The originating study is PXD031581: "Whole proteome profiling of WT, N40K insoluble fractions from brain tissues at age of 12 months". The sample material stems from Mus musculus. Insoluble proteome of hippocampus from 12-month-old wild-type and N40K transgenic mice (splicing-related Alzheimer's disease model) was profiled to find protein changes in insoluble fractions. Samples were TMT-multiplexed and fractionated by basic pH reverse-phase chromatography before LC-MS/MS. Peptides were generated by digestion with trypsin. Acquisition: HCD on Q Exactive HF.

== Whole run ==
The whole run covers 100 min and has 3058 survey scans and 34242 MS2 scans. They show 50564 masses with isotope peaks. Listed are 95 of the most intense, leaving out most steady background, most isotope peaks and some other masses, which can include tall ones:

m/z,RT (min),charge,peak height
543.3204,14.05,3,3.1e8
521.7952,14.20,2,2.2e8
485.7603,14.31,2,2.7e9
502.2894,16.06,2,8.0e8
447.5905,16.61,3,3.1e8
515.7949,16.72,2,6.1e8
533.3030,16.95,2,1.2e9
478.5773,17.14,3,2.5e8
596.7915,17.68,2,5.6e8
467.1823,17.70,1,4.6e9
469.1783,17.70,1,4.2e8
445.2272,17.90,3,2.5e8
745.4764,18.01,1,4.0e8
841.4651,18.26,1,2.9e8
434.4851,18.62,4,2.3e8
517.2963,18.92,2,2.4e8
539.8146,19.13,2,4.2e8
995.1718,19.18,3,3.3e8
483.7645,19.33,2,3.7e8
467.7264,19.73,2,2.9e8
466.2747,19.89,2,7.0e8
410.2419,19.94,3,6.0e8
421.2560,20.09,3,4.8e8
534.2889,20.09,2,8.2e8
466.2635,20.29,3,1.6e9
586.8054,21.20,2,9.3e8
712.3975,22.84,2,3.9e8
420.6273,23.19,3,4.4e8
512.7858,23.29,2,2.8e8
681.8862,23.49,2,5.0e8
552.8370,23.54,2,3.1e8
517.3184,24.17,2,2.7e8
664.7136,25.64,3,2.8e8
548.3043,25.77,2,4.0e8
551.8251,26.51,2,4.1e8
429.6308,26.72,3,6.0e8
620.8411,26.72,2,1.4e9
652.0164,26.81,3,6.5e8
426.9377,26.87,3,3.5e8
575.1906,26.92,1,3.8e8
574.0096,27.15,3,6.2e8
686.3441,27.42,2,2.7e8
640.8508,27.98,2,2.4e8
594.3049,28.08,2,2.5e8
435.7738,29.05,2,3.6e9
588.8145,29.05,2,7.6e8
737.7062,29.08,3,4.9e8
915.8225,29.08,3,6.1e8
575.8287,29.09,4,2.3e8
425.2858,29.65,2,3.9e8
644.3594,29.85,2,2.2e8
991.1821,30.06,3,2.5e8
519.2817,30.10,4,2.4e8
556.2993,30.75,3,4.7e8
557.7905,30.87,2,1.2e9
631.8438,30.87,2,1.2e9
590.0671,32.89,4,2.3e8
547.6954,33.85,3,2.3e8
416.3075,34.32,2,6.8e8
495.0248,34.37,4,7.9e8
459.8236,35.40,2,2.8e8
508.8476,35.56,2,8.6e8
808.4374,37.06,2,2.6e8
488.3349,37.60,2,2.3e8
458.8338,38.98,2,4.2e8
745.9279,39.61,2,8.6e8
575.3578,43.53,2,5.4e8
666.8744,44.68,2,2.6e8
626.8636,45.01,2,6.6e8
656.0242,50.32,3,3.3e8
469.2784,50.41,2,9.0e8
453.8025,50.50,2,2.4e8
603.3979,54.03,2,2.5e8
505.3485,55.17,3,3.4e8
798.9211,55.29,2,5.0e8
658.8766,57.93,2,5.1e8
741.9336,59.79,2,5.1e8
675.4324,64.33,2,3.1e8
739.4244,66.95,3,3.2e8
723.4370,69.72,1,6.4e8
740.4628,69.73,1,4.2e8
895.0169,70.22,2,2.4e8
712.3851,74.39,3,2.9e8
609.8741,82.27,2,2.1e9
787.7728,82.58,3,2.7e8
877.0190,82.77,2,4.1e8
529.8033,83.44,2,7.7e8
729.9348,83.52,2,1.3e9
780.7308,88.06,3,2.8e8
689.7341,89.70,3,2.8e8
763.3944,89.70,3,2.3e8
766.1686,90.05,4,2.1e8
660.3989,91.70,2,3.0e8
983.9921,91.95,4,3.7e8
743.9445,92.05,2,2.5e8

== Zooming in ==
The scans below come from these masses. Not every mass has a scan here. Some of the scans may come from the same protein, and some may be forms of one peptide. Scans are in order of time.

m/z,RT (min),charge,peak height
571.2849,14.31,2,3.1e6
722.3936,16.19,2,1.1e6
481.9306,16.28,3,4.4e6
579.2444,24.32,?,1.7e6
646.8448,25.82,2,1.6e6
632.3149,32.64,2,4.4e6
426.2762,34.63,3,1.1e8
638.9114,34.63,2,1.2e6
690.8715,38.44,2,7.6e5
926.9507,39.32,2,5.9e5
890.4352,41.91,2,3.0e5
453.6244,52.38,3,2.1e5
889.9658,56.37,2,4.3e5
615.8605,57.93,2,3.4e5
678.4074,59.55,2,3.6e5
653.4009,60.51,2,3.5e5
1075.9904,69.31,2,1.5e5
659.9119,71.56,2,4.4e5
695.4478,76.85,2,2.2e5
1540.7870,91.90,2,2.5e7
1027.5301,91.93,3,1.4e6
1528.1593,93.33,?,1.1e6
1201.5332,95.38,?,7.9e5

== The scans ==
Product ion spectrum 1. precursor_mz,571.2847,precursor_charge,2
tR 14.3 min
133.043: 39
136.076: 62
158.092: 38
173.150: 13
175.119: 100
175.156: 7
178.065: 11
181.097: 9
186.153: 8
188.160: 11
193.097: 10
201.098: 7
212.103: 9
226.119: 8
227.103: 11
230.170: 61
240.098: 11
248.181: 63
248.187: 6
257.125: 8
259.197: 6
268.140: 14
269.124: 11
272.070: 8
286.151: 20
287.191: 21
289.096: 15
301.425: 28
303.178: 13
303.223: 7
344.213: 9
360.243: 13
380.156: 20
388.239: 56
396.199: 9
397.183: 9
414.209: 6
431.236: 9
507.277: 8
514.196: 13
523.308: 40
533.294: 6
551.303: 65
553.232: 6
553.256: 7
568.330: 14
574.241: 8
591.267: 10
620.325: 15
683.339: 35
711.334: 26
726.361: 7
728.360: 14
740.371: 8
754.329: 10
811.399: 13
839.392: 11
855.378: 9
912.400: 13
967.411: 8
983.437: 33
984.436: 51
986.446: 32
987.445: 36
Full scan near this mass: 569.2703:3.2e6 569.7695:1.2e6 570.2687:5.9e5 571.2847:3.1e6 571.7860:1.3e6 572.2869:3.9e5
ID: [+229.1629]-GTYC[+57.0215]QQR
Estimated confidence: 99%
From: Pecanex-like protein 3 (Pcnx3, Q8VI59) (or a close relative)
Fragment matches:
imm(C(cam)): 133.043
imm(Y): 136.076
y1-NH3: 158.092
y1: 175.119
intact tag: 230.170
internal QQ: 257.125
a1: 259.197
y2-NH3: 286.151
b1: 287.191
internal C[+57.0215]Q: 289.096
y2: 303.178
a2: 360.243
b2: 388.239
y3-NH3: 414.209
y3: 431.236
a3: 523.308
b3-H2O: 533.294
b3: 551.303
y4-NH3: 574.241
y4: 591.267
a4: 683.339
b4: 711.334
y5: 754.329
a5: 811.399
b5: 839.392
y6: 855.378

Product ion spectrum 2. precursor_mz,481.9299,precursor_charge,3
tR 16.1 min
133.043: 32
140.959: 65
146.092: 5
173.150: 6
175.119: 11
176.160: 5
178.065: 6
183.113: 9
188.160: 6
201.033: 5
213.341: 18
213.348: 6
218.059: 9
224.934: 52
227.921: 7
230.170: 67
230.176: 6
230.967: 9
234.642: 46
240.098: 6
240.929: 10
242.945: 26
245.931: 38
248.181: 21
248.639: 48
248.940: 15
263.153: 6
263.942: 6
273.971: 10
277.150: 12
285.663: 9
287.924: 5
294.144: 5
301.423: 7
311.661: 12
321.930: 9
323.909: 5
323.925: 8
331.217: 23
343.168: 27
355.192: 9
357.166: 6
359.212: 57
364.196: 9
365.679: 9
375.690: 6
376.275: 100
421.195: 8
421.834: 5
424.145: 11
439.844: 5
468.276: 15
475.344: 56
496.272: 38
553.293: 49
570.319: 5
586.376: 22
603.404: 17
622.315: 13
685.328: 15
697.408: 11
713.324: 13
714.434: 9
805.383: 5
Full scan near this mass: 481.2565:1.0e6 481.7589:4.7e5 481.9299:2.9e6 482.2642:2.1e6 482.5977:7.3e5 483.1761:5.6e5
ID: [+229.1629]-EHGC[+57.0215]QQVK[+229.1629]
Estimated confidence: 99%
From: Protein-glutamine gamma-glutamyltransferase 2 (Tgm2, P21981)
Fragment matches:
imm(C(cam)): 133.043
internal GC[+57.0215]: 218.059
intact tag: 230.170
b2²⁺: 248.639
b3²⁺: 277.150
a1: 331.217
b4²⁺: 357.166
b1: 359.212
y1: 376.275
b5²⁺: 421.195
a2: 468.276
y2: 475.344
b2: 496.272
b3: 553.293
y3-NH3: 586.376
y3: 603.404
a4: 685.328
b4: 713.324
y4-NH3: 714.434

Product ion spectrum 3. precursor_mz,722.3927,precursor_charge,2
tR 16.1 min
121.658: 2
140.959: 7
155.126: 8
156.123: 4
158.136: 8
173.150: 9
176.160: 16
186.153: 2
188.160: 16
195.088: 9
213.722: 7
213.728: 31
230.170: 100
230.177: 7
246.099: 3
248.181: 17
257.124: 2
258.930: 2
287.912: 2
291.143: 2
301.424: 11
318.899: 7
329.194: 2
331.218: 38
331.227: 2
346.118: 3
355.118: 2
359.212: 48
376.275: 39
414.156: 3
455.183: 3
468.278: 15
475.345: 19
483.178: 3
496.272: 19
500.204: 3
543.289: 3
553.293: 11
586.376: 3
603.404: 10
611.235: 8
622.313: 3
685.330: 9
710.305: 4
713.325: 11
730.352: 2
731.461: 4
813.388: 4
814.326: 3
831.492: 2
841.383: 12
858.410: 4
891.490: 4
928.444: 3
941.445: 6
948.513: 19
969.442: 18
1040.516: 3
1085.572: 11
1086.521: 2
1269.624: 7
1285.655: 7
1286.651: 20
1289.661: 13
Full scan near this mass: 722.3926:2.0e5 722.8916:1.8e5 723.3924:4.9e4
Same neutral mass as scan 2, at another charge and at about the same time. Shared peaks include that scan's b1, b2, b3, b4, y1, y2 and y3.
ID: [+229.1629]-EHGC[+57.0215]QQVK[+229.1629]
Estimated confidence: 99%
From: Protein-glutamine gamma-glutamyltransferase 2 (Tgm2, P21981)
Fragment matches:
internal HG: 195.088
intact tag: 230.170
internal QQ: 257.124
a1: 331.218
internal GC[+57.0215]Q: 346.118
internal HGC[+57.0215]: 355.118
b1: 359.212
y1: 376.275
a2: 468.278
y2: 475.345
internal HGC[+57.0215]Q: 483.178
b2: 496.272
y7²⁺: 543.289
b3: 553.293
y3-NH3: 586.376
y3: 603.404
a4: 685.330
b4: 713.325
y4: 731.461
a5: 813.388
b5: 841.383
y5: 891.490
a6: 941.445
y6: 948.513
b6: 969.442
y7: 1085.572

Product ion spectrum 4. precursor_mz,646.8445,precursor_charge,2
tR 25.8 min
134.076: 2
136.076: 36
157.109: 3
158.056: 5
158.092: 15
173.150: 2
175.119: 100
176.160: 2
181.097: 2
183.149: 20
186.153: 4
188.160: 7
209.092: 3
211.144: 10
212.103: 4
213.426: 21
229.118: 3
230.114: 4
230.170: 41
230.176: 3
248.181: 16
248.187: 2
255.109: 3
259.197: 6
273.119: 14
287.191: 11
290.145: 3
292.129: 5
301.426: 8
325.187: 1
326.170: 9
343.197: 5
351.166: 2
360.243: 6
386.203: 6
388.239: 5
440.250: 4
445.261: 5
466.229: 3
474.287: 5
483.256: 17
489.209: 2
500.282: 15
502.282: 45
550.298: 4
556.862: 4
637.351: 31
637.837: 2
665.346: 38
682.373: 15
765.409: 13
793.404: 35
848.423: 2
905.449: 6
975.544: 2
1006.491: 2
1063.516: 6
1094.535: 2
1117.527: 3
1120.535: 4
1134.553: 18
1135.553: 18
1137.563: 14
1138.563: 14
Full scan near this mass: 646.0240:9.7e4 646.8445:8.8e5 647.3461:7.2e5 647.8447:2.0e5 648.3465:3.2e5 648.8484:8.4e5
ID: [+229.1629]-GTGGYQPLDR
Estimated confidence: 99%
From: Pecanex-like protein 3 (Pcnx3, Q8VI59)
Fragment matches:
imm(Y): 136.076
y1-H2O: 157.109
y1-NH3: 158.092
y1: 175.119
internal PL-CO: 183.149
internal PL: 211.144
internal LD: 229.118
intact tag: 230.170
a1: 259.197
y2-NH3: 273.119
b1: 287.191
y2: 290.145
internal YQ: 292.129
internal PLD: 326.170
a2: 360.243
y3-NH3: 386.203
b2: 388.239
b3: 445.261
a4: 474.287
y4-NH3: 483.256
y4: 500.282
b4: 502.282
a5: 637.351
precursor-H2O²⁺: 637.837
b5: 665.346
a6: 765.409
b6: 793.404
y7: 848.423
y8: 905.449
y9: 1006.491

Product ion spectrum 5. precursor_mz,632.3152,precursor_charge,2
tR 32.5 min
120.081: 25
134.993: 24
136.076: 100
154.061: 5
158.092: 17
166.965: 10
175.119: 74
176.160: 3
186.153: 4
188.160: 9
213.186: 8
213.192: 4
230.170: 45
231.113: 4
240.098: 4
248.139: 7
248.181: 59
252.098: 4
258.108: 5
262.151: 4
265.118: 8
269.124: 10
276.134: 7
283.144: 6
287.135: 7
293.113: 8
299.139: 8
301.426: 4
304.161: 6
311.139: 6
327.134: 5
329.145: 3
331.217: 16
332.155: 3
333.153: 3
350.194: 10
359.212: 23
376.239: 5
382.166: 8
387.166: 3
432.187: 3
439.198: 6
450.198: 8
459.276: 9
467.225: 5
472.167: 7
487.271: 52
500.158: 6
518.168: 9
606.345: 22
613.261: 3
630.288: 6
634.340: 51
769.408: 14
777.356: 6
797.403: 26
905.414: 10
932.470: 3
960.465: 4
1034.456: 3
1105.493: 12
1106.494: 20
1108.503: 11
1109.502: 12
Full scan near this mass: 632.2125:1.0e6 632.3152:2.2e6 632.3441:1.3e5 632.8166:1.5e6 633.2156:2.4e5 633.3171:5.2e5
ID: [+229.1629]-EQFYYER
Estimated confidence: 99%
From: MAM domain-containing glycosylphosphatidylinositol anchor protein 2 (Mdga2, P60755)
Fragment matches:
imm(F): 120.081
imm(Y): 136.076
y1-NH3: 158.092
y1: 175.119
intact tag: 230.170
internal QF-CO: 248.139
internal YE-CO: 265.118
internal QF: 276.134
internal FY-CO: 283.144
y2-NH3: 287.135
internal YE: 293.113
internal YY-CO: 299.139
y2: 304.161
internal FY: 311.139
internal YY: 327.134
a1: 331.217
b1: 359.212
internal QFY: 439.198
y3-NH3: 450.198
a2: 459.276
y3: 467.225
b2: 487.271
a3: 606.345
y4-NH3: 613.261
y4: 630.288
b3: 634.340
a4: 769.408
y5: 777.356
b4: 797.403
y6: 905.414
a5: 932.470
b5: 960.465

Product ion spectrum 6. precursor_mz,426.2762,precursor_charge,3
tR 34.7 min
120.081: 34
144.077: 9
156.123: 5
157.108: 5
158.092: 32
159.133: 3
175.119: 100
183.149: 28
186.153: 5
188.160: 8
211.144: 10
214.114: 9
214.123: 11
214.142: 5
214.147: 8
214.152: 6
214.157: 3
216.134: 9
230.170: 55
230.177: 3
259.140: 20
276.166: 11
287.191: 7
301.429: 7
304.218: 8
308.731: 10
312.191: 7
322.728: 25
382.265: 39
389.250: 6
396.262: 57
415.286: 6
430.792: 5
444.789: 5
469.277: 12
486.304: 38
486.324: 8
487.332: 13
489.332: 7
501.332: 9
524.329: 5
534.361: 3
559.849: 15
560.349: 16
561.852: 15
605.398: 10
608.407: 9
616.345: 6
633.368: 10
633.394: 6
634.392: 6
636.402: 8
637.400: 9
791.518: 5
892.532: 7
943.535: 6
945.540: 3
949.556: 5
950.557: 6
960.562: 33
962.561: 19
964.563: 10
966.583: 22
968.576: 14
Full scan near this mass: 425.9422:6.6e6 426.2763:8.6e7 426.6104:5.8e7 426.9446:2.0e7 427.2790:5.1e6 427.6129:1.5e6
ID: [+229.1629]-GK[+229.1629]FPITR
Estimated confidence: 99%
From: Disks large-associated protein 2 (Dlgap2, Q8BJ42)
Fragment matches:
imm(F): 120.081
y1-H2O: 157.108
y1-NH3: 158.092
y1: 175.119
internal PI-CO: 183.149
internal PI: 211.144
intact tag: 230.170
y2-NH3: 259.140
y2: 276.166
b1: 287.191
internal PIT: 312.191
b2²⁺: 322.728
y3: 389.250
b3²⁺: 396.262
b4²⁺: 444.789
y4-NH3: 469.277
y4: 486.304
b5²⁺: 501.332
y5-NH3: 616.345
y5: 633.368
b3: 791.518

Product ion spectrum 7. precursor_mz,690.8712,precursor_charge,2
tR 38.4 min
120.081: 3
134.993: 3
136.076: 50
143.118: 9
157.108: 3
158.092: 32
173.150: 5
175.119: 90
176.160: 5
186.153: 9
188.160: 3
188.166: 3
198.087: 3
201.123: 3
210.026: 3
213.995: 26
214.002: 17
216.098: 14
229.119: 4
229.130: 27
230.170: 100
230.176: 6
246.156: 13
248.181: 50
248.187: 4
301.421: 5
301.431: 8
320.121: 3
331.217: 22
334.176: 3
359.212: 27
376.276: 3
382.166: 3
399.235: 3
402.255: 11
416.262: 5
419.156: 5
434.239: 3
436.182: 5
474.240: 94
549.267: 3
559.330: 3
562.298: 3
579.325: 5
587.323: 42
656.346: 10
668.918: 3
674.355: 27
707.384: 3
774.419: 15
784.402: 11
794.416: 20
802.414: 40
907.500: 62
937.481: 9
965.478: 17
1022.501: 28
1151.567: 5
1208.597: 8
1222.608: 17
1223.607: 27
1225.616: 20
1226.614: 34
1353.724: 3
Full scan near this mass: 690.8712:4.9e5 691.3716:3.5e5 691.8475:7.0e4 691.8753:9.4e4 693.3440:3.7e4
ID: [+229.1629]-EDISQYGIAR
Estimated confidence: 99%
From: Centriolar satellite-associated tubulin polyglutamylase complex regulator 1 (Cstpp1, Q8BHR8)
Fragment matches:
imm(Y): 136.076
y1-H2O: 157.108
y1-NH3: 158.092
y1: 175.119
internal SQ-H2O: 198.087
internal IS: 201.123
internal SQ: 216.098
internal DI: 229.119
y2-NH3: 229.130
intact tag: 230.170
y2: 246.156
a1: 331.217
internal YGI: 334.176
b1: 359.212
y4-NH3: 399.235
y4: 416.262
internal SQYG: 436.182
b2: 474.240
a3: 559.330
y5-NH3: 562.298
y5: 579.325
b3: 587.323
b4-H2O: 656.346
b4: 674.355
y6: 707.384
a5: 774.419
b5-H2O: 784.402
y7: 794.416
b5: 802.414
y8: 907.500
a6: 937.481
b6: 965.478
b7: 1022.501

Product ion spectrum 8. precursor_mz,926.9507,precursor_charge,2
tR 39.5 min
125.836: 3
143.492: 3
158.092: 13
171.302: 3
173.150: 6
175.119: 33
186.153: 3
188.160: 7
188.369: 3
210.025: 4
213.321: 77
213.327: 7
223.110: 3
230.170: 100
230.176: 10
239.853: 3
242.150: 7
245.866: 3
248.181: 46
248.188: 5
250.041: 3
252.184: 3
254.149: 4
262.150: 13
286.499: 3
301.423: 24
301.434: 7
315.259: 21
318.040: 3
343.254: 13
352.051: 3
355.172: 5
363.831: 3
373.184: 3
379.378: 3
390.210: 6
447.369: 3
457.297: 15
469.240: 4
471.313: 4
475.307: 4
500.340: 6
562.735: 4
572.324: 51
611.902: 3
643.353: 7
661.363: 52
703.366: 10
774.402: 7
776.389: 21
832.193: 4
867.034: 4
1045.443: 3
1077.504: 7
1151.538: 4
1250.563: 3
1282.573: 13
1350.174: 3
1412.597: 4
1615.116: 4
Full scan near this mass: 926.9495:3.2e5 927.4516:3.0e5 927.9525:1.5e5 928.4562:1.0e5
ID: [+229.1629]-LNDMASTDDGTLQSR
Estimated confidence: 99%
From: Ran-binding protein 3 (Ranbp3, Q9CT10)
Fragment matches:
y1-NH3: 158.092
y1: 175.119
intact tag: 230.170
y2: 262.150
a1: 315.259
b1: 343.254
y3-NH3: 373.184
y3: 390.210
b2: 457.297
b3: 572.324
y6-H2O: 643.353
y6: 661.363
b4: 703.366
b5: 774.402
y7: 776.389
b8: 1077.504

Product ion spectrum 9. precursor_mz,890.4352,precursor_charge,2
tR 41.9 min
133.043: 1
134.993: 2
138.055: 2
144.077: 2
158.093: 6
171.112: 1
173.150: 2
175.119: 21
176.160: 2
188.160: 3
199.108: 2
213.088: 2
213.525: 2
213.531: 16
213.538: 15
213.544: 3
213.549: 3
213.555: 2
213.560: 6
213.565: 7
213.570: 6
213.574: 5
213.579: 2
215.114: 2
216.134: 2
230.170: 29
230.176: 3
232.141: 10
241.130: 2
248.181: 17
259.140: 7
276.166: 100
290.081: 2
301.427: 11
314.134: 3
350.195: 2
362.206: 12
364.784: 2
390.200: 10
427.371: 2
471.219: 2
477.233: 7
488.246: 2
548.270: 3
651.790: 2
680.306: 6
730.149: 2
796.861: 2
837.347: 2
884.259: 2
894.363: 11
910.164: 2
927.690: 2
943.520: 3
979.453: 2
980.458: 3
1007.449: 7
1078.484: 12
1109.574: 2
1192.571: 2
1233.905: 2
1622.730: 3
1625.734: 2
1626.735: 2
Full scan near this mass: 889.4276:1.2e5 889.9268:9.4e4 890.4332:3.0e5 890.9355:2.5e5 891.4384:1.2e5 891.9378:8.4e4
ID: [+229.1629]-C[+57.0215]SAC[+57.0215]EGLALTPDTR
Estimated confidence: 99%
From: Disks large-associated protein 2 (Dlgap2, Q8BJ42)
Fragment matches:
imm(C(cam)): 133.043
y1-NH3: 158.093
internal GL: 171.112
y1: 175.119
internal TP: 199.108
internal PD: 213.088
intact tag: 230.170
y2-NH3: 259.140
y2: 276.166
internal C[+57.0215]E: 290.081
internal TPD: 314.134
a1: 362.206
b1: 390.200
y4-NH3: 471.219
b2: 477.233
y4: 488.246
b3: 548.270
b5: 837.347
b6: 894.363
y9: 943.520
a7: 979.453
b7: 1007.449
b8: 1078.484

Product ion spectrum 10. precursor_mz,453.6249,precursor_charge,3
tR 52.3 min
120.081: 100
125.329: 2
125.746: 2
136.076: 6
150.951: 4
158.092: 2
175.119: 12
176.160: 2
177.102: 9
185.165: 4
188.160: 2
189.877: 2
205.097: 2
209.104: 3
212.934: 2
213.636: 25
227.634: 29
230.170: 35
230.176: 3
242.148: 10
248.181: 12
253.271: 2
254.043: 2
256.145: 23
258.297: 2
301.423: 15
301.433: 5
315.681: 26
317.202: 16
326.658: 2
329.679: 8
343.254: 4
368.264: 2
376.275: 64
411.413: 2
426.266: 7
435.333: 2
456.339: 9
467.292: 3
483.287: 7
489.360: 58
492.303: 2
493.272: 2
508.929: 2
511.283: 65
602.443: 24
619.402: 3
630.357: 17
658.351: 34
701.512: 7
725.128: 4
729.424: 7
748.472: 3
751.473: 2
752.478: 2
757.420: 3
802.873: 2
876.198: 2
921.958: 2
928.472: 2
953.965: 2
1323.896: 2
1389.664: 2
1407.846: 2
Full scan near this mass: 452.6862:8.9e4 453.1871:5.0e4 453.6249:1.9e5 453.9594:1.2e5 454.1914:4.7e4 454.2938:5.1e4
ID: [+229.1629]-SHGFVILK[+229.1629]
Estimated confidence: 99%
From: Receptor-interacting serine/threonine-protein kinase 1 (Ripk1, Q60855)
Fragment matches:
imm(F): 120.081
internal GF-CO: 177.102
internal GF: 205.097
b2²⁺: 227.634
intact tag: 230.170
b3²⁺: 256.145
b1: 317.202
b4²⁺: 329.679
y1: 376.275
a2: 426.266
a3: 483.287
y2: 489.360
b3-H2O: 493.272
b3: 511.283
y3: 602.443
a4: 630.357
b4: 658.351
y4: 701.512
a5: 729.424
b5: 757.420

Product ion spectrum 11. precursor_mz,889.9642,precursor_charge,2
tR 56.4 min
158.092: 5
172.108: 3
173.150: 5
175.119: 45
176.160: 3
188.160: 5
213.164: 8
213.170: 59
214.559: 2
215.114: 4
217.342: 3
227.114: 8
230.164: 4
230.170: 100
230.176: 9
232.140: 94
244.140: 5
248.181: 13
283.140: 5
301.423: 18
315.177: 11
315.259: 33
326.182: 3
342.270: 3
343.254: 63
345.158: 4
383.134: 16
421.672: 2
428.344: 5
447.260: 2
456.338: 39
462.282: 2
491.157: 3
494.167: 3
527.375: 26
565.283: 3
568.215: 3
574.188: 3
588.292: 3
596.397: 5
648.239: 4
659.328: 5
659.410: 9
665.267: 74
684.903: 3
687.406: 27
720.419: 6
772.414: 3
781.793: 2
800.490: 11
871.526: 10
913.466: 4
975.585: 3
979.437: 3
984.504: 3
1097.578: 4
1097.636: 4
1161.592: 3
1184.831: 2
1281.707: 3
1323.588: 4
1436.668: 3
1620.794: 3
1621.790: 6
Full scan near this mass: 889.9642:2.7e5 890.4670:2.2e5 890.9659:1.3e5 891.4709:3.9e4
ID: [+229.1629]-LLAC[+57.0215]IASRPGQC[+47.9847]GR
Estimated confidence: 90%
From: Small ribosomal subunit protein eS8 (Rps8, P62242)
Fragment matches:
y1-NH3: 158.092
y1: 175.119
y2-NH3: 215.114
intact tag: 230.170
y2: 232.140
internal SR: 244.140
internal PGQ: 283.140
internal ASR: 315.177
a1: 315.259
b1: 343.254
internal LAC[+57.0215]: 345.158
y3: 383.134
a2: 428.344
b2: 456.338
internal PGQC[+47.9847]G: 491.157
y4-NH3: 494.167
b3: 527.375
y5: 568.215
y6-NH3: 648.239
a4: 659.410
y6: 665.267
b4: 687.406
b5: 800.490
b6: 871.526
y9: 979.437
b8-NH3: 1097.636
y12: 1323.588
y13: 1436.668

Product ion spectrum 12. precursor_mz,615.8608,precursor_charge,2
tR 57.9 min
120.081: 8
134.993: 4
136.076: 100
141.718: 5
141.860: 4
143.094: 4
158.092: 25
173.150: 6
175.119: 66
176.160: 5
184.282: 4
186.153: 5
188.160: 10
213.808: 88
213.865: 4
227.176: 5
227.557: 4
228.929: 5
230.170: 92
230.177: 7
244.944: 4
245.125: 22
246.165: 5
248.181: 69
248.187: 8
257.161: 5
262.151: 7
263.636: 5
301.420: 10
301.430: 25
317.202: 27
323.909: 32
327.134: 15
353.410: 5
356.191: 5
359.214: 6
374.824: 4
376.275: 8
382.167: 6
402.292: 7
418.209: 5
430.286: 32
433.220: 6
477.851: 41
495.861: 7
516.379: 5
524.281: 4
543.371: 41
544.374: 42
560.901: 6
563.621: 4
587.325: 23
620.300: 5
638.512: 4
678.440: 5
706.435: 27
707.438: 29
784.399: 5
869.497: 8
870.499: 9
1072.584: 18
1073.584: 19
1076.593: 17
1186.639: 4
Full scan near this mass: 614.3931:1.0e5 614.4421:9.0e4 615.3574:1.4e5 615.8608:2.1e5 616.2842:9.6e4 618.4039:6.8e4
ID: [+229.1629]-SIIYYVSR at M+1
Estimated confidence: 99%
From: Pecanex-like protein 3 (Pcnx3, Q8VI59)
Fragment matches:
imm(Y): 136.076
y1-NH3: 158.092
y1: 175.119
intact tag: 230.170
y2-NH3: 245.125
y2: 262.151
b1: 317.202
a2: 402.292
b2: 430.286
y4: 524.281
b3: 543.371
b3+i: 544.374
a4: 678.440
b4: 706.435
b4+i: 707.438
b5: 869.497
b5+i: 870.499

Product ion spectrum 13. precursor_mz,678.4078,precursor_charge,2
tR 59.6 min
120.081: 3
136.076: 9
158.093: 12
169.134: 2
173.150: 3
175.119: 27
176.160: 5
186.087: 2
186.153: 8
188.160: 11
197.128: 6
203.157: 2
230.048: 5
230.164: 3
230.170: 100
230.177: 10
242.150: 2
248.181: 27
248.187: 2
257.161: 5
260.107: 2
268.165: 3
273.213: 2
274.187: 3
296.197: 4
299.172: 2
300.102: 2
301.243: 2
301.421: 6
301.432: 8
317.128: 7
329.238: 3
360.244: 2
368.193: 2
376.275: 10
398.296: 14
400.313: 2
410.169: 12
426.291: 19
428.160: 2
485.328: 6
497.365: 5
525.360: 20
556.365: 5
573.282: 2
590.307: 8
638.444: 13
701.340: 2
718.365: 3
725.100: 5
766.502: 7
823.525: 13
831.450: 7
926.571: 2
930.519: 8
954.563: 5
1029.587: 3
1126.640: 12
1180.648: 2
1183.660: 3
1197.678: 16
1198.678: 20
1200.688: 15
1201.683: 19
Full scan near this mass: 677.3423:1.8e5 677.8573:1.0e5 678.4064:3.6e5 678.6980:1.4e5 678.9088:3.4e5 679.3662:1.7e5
ID: [+229.1629]-PVVLQGMQVR
Estimated confidence: 99%
From: Pecanex-like protein 3 (Pcnx3, Q8VI59)
Fragment matches:
y1-NH3: 158.093
y1: 175.119
intact tag: 230.170
y2-NH3: 257.161
y2: 274.187
internal LQG: 299.172
internal QGM: 317.128
a2: 398.296
b2: 426.291
a3: 497.365
b3: 525.360
y5-NH3: 573.282
y5: 590.307
b4: 638.444
y6-NH3: 701.340
y6: 718.365
b5: 766.502
b6: 823.525
y7: 831.450
a7: 926.571
y8: 930.519
b7: 954.563
y9: 1029.587

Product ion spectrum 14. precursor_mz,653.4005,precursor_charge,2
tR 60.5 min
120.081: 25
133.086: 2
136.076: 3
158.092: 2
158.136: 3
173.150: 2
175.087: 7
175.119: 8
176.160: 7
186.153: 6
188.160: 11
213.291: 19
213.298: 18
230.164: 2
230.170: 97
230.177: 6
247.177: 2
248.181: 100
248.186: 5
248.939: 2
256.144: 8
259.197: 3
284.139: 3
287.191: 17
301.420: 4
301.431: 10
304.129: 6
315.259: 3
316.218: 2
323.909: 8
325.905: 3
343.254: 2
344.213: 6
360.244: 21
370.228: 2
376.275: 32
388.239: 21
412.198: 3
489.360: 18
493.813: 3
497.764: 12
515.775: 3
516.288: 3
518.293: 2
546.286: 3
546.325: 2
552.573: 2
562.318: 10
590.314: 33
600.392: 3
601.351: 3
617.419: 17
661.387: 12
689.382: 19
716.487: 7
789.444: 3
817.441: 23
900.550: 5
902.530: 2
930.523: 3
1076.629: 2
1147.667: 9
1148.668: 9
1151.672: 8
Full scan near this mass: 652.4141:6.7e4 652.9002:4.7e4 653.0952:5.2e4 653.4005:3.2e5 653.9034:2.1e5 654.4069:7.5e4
ID: [+229.1629]-GTW[+15.9949]VQLK[+229.1629]
Estimated confidence: 90%
From: Large ribosomal subunit protein eL21 (Rpl21, O09167)
Fragment matches:
intact tag: 230.170
a1: 259.197
b1: 287.191
a2: 360.244
b2-H2O: 370.228
y1: 376.275
b2: 388.239
y2: 489.360
a3: 562.318
b3: 590.314
y3-NH3: 600.392
y3: 617.419
a4: 661.387
b4: 689.382
y4: 716.487
a5: 789.444
b5: 817.441
a6: 902.530
b6: 930.523

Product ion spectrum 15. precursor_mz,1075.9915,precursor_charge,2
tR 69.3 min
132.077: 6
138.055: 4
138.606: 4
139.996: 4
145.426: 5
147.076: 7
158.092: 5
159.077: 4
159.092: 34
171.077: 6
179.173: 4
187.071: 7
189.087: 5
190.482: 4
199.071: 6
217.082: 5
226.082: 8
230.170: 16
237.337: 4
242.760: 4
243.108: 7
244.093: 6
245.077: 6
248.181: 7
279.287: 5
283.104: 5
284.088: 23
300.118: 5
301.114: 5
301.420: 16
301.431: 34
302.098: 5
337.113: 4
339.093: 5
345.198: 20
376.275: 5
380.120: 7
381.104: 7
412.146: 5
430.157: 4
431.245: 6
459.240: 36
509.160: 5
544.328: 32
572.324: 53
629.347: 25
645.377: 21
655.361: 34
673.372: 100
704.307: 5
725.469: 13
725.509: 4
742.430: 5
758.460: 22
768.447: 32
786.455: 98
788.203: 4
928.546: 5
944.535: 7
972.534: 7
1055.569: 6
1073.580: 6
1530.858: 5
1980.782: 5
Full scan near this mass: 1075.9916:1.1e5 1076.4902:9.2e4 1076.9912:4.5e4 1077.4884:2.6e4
ID: [+229.1629]-DNLTLWTSENQGDEGDAG
Estimated confidence: 90%
From: 14-3-3 protein beta/alpha (Ywhab, Q9CQV8)
Fragment matches:
y2: 147.076
internal EG-CO: 159.077
imm(W): 159.092
internal TS-H2O: 171.077
internal EG: 187.071
internal TS: 189.087
internal SE-H2O: 199.071
internal SE: 217.082
intact tag: 230.170
internal NQ: 243.108
y3-H2O: 244.093
internal DE: 245.077
internal GDE-H2O: 284.088
y4-H2O: 301.114
internal GDE: 302.098
b1: 345.198
y5-H2O: 430.157
a2: 431.245
b2: 459.240
a3: 544.328
b3: 572.324
a4: 645.377
b4-H2O: 655.361
b4: 673.372
a5: 758.460
b5-H2O: 768.447
b5: 786.455
a6: 944.535
b6: 972.534
b7-H2O: 1055.569
b7: 1073.580

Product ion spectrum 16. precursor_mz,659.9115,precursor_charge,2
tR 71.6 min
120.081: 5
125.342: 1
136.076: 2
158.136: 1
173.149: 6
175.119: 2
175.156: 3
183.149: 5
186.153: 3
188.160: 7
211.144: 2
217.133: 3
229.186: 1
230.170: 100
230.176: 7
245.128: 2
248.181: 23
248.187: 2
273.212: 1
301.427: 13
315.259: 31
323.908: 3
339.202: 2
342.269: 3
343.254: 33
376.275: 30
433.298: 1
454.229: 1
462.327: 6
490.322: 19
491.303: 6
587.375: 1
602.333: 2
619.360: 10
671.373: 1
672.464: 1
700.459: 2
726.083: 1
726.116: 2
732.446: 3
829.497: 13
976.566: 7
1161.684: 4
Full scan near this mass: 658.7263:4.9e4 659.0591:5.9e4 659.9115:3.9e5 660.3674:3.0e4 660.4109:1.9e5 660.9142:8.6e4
ID: [+229.1629]-IFPLQDK[+229.1629]
Estimated confidence: 50%
Close rivals: [+229.1629]-IFPIQDK[+229.1629] (confidence 50%)
These differ only by I and L, which have the same mass.
From: Activin receptor type-2B (Acvr2b, P27040) (or a close relative)
Fragment matches, assuming the first:
imm(F): 120.081
internal PL-CO: 183.149
internal PL: 211.144
internal FP-CO: 217.133
intact tag: 230.170
internal FP: 245.128
a1: 315.259
internal PLQ: 339.202
b1: 343.254
y1: 376.275
internal PLQD: 454.229
a2: 462.327
b2: 490.322
y2: 491.303
b3: 587.375
y3-NH3: 602.333
y3: 619.360
a4: 672.464
b4: 700.459
y4: 732.446
y5: 829.497
y6: 976.566

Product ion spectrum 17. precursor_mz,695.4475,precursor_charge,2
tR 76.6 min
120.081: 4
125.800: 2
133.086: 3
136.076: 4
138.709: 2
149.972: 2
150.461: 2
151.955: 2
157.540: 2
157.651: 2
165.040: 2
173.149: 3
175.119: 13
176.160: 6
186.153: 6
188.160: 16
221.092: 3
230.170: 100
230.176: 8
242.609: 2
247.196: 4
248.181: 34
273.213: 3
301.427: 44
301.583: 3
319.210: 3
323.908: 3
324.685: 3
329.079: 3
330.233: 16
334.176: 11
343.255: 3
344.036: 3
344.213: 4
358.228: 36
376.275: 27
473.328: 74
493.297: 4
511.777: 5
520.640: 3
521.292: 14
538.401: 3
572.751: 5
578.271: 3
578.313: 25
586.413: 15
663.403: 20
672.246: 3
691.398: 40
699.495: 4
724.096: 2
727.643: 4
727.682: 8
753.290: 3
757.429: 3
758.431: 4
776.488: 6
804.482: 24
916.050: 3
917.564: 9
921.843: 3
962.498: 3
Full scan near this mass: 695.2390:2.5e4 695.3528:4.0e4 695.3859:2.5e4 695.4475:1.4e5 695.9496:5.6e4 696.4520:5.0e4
ID: [+229.1629]-QYGLILPK[+229.1629]
Estimated confidence: 99%
From: Nuclear speckle splicing regulatory protein 1 (Nsrp1, Q5NCR9)
Fragment matches:
imm(Y): 136.076
internal YG: 221.092
intact tag: 230.170
a1: 330.233
internal YGL: 334.176
b1: 358.228
y1: 376.275
y2: 473.328
a2: 493.297
b2: 521.292
b3: 578.313
y3: 586.413
a4: 663.403
b4: 691.398
y4: 699.495
a5: 776.488
b5: 804.482
b6: 917.564

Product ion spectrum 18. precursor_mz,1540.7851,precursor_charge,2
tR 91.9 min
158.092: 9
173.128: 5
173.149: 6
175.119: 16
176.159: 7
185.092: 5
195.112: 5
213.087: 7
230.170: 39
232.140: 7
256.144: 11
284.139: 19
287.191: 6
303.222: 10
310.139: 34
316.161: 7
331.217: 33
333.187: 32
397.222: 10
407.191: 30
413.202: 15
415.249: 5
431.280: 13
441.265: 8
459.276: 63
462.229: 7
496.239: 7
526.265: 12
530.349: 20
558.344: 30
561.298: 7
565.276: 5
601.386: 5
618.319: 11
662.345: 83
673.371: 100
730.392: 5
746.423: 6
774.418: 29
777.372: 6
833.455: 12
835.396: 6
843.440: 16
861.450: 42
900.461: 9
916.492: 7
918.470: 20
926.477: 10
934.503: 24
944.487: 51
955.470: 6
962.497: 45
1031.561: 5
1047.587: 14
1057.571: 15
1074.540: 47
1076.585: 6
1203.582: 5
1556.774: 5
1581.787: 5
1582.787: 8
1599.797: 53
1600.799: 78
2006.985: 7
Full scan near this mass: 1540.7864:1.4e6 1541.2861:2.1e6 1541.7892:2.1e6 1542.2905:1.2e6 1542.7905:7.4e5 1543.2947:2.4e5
ID: [+229.1629]-TQVDTSTLPPPDPWLEPSLDTVETGR
Estimated confidence: 99%
From: Disks large-associated protein 2 (Dlgap2, Q8BJ42)
Fragment matches:
y1-NH3: 158.092
y1: 175.119
internal PS: 185.092
internal PP: 195.112
internal PD: 213.087
intact tag: 230.170
y2: 232.140
internal PW-CO: 256.144
internal PW: 284.139
a1: 303.222
internal PPD: 310.139
y3-NH3: 316.161
b1: 331.217
y3: 333.187
internal PWL: 397.222
internal PPPD: 407.191
internal PSLD: 413.202
a2: 431.280
b2-H2O: 441.265
b2: 459.276
y4: 462.229
internal PWLE: 526.265
a3: 530.349
b3: 558.344
y5: 561.298
y6: 662.345
b4: 673.371
a5: 746.423
b5: 774.418
y7: 777.372
a6: 833.455
b6-H2O: 843.440
b6: 861.450
a7: 934.503
b7-H2O: 944.487
b7: 962.497
b8-H2O: 1057.571
y10: 1074.540
y11: 1203.582
y14-H2O: 1581.787
y14-H2O+i: 1582.787
y14: 1599.797
y14+i: 1600.799

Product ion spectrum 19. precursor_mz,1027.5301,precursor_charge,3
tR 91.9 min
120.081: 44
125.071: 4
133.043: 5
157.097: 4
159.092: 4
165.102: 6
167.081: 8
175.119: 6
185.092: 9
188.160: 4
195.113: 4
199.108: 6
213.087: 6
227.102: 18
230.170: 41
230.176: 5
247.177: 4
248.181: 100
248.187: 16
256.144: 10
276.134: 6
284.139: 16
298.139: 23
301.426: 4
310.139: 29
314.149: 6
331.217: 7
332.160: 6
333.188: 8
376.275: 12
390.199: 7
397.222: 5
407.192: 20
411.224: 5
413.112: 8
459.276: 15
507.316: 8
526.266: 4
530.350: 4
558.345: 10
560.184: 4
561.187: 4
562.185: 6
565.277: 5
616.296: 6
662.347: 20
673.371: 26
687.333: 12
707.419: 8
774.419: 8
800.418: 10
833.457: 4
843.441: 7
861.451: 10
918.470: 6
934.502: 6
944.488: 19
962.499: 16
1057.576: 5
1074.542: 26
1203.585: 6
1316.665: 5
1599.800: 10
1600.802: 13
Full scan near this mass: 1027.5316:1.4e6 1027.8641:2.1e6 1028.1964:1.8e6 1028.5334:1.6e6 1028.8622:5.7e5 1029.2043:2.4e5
Same neutral mass as scan 18, at another charge and at about the same time. Recurring here: scan 18's b6, b7, y1, y3, y6, y10, y11 and y14.
ID: [+229.1629]-TQVDTSTLPPPDPWLEPSLDTVETGR
Estimated confidence: 99%
From: Disks large-associated protein 2 (Dlgap2, Q8BJ42)
Fragment matches:
imm(W): 159.092
y1: 175.119
intact tag: 230.170
internal PPD: 310.139
b1: 331.217
y3: 333.188
internal PWL: 397.222
internal PPPD: 407.192
b2: 459.276
internal PWLE: 526.266
a3: 530.350
b3: 558.345
y6: 662.347
b4: 673.371
b5: 774.419
a6: 833.457
b6-H2O: 843.441
b6: 861.451
a7: 934.502
b7-H2O: 944.488
b7: 962.499
b8-H2O: 1057.576
y10: 1074.542
y11: 1203.585
y12: 1316.665
y14: 1599.800
y14+i: 1600.802

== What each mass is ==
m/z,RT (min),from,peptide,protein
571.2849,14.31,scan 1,[+229.1629]-GTYC[+57.0215]QQR,Pcnx3 (or a close relative)
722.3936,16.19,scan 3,[+229.1629]-EHGC[+57.0215]QQVK[+229.1629],Tgm2
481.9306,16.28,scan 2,[+229.1629]-EHGC[+57.0215]QQVK[+229.1629],Tgm2
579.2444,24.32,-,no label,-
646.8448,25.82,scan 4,[+229.1629]-GTGGYQPLDR,Pcnx3
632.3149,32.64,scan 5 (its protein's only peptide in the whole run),[+229.1629]-EQFYYER,Mdga2 (rests on one peptide)
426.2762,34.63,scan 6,[+229.1629]-GK[+229.1629]FPITR,Dlgap2
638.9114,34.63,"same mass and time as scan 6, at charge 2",[+229.1629]-GK[+229.1629]FPITR,Dlgap2
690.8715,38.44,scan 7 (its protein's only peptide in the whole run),[+229.1629]-EDISQYGIAR,Cstpp1 (rests on one peptide)
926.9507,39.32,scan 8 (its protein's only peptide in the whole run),[+229.1629]-LNDMASTDDGTLQSR,Ranbp3 (rests on one peptide)
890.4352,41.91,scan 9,[+229.1629]-C[+57.0215]SAC[+57.0215]EGLALTPDTR,Dlgap2
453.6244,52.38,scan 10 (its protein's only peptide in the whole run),[+229.1629]-SHGFVILK[+229.1629],Ripk1 (rests on one peptide)
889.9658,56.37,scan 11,[+229.1629]-LLAC[+57.0215]IASRPGQC[+47.9847]GR,Rps8
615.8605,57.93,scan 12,[+229.1629]-SIIYYVSR at M+1,Pcnx3
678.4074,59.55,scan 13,[+229.1629]-PVVLQGMQVR,Pcnx3
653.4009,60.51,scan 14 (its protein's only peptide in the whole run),[+229.1629]-GTW[+15.9949]VQLK[+229.1629],Rpl21 (rests on one peptide)
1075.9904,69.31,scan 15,[+229.1629]-DNLTLWTSENQGDEGDAG,Ywhab
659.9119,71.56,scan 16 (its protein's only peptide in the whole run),[+229.1629]-IFPLQDK[+229.1629] (I or L uncertain),Acvr2b (or a close relative) (rests on one peptide)
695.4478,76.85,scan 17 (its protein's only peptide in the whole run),[+229.1629]-QYGLILPK[+229.1629],Nsrp1 (rests on one peptide)
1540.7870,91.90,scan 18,[+229.1629]-TQVDTSTLPPPDPWLEPSLDTVETGR,Dlgap2
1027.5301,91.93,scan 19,[+229.1629]-TQVDTSTLPPPDPWLEPSLDTVETGR,Dlgap2
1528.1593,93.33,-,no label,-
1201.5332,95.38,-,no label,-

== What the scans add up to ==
- Scans 1, 4, 12 and 13: 4 peptides of Pecanex-like protein 3 (Pcnx3, Q8VI59). These scans cover residues 275-284, 728-737, 1406-1412 and 1491-1498 of its 2028 residues. 1 of the peptides could also come from a close relative.
- Scans 6, 9, 18 and 19: 3 peptides of Disks large-associated protein 2 (Dlgap2, Q8BJ42). These scans cover residues 354-367, 839-864 and 1003-1009 of its 1059 residues.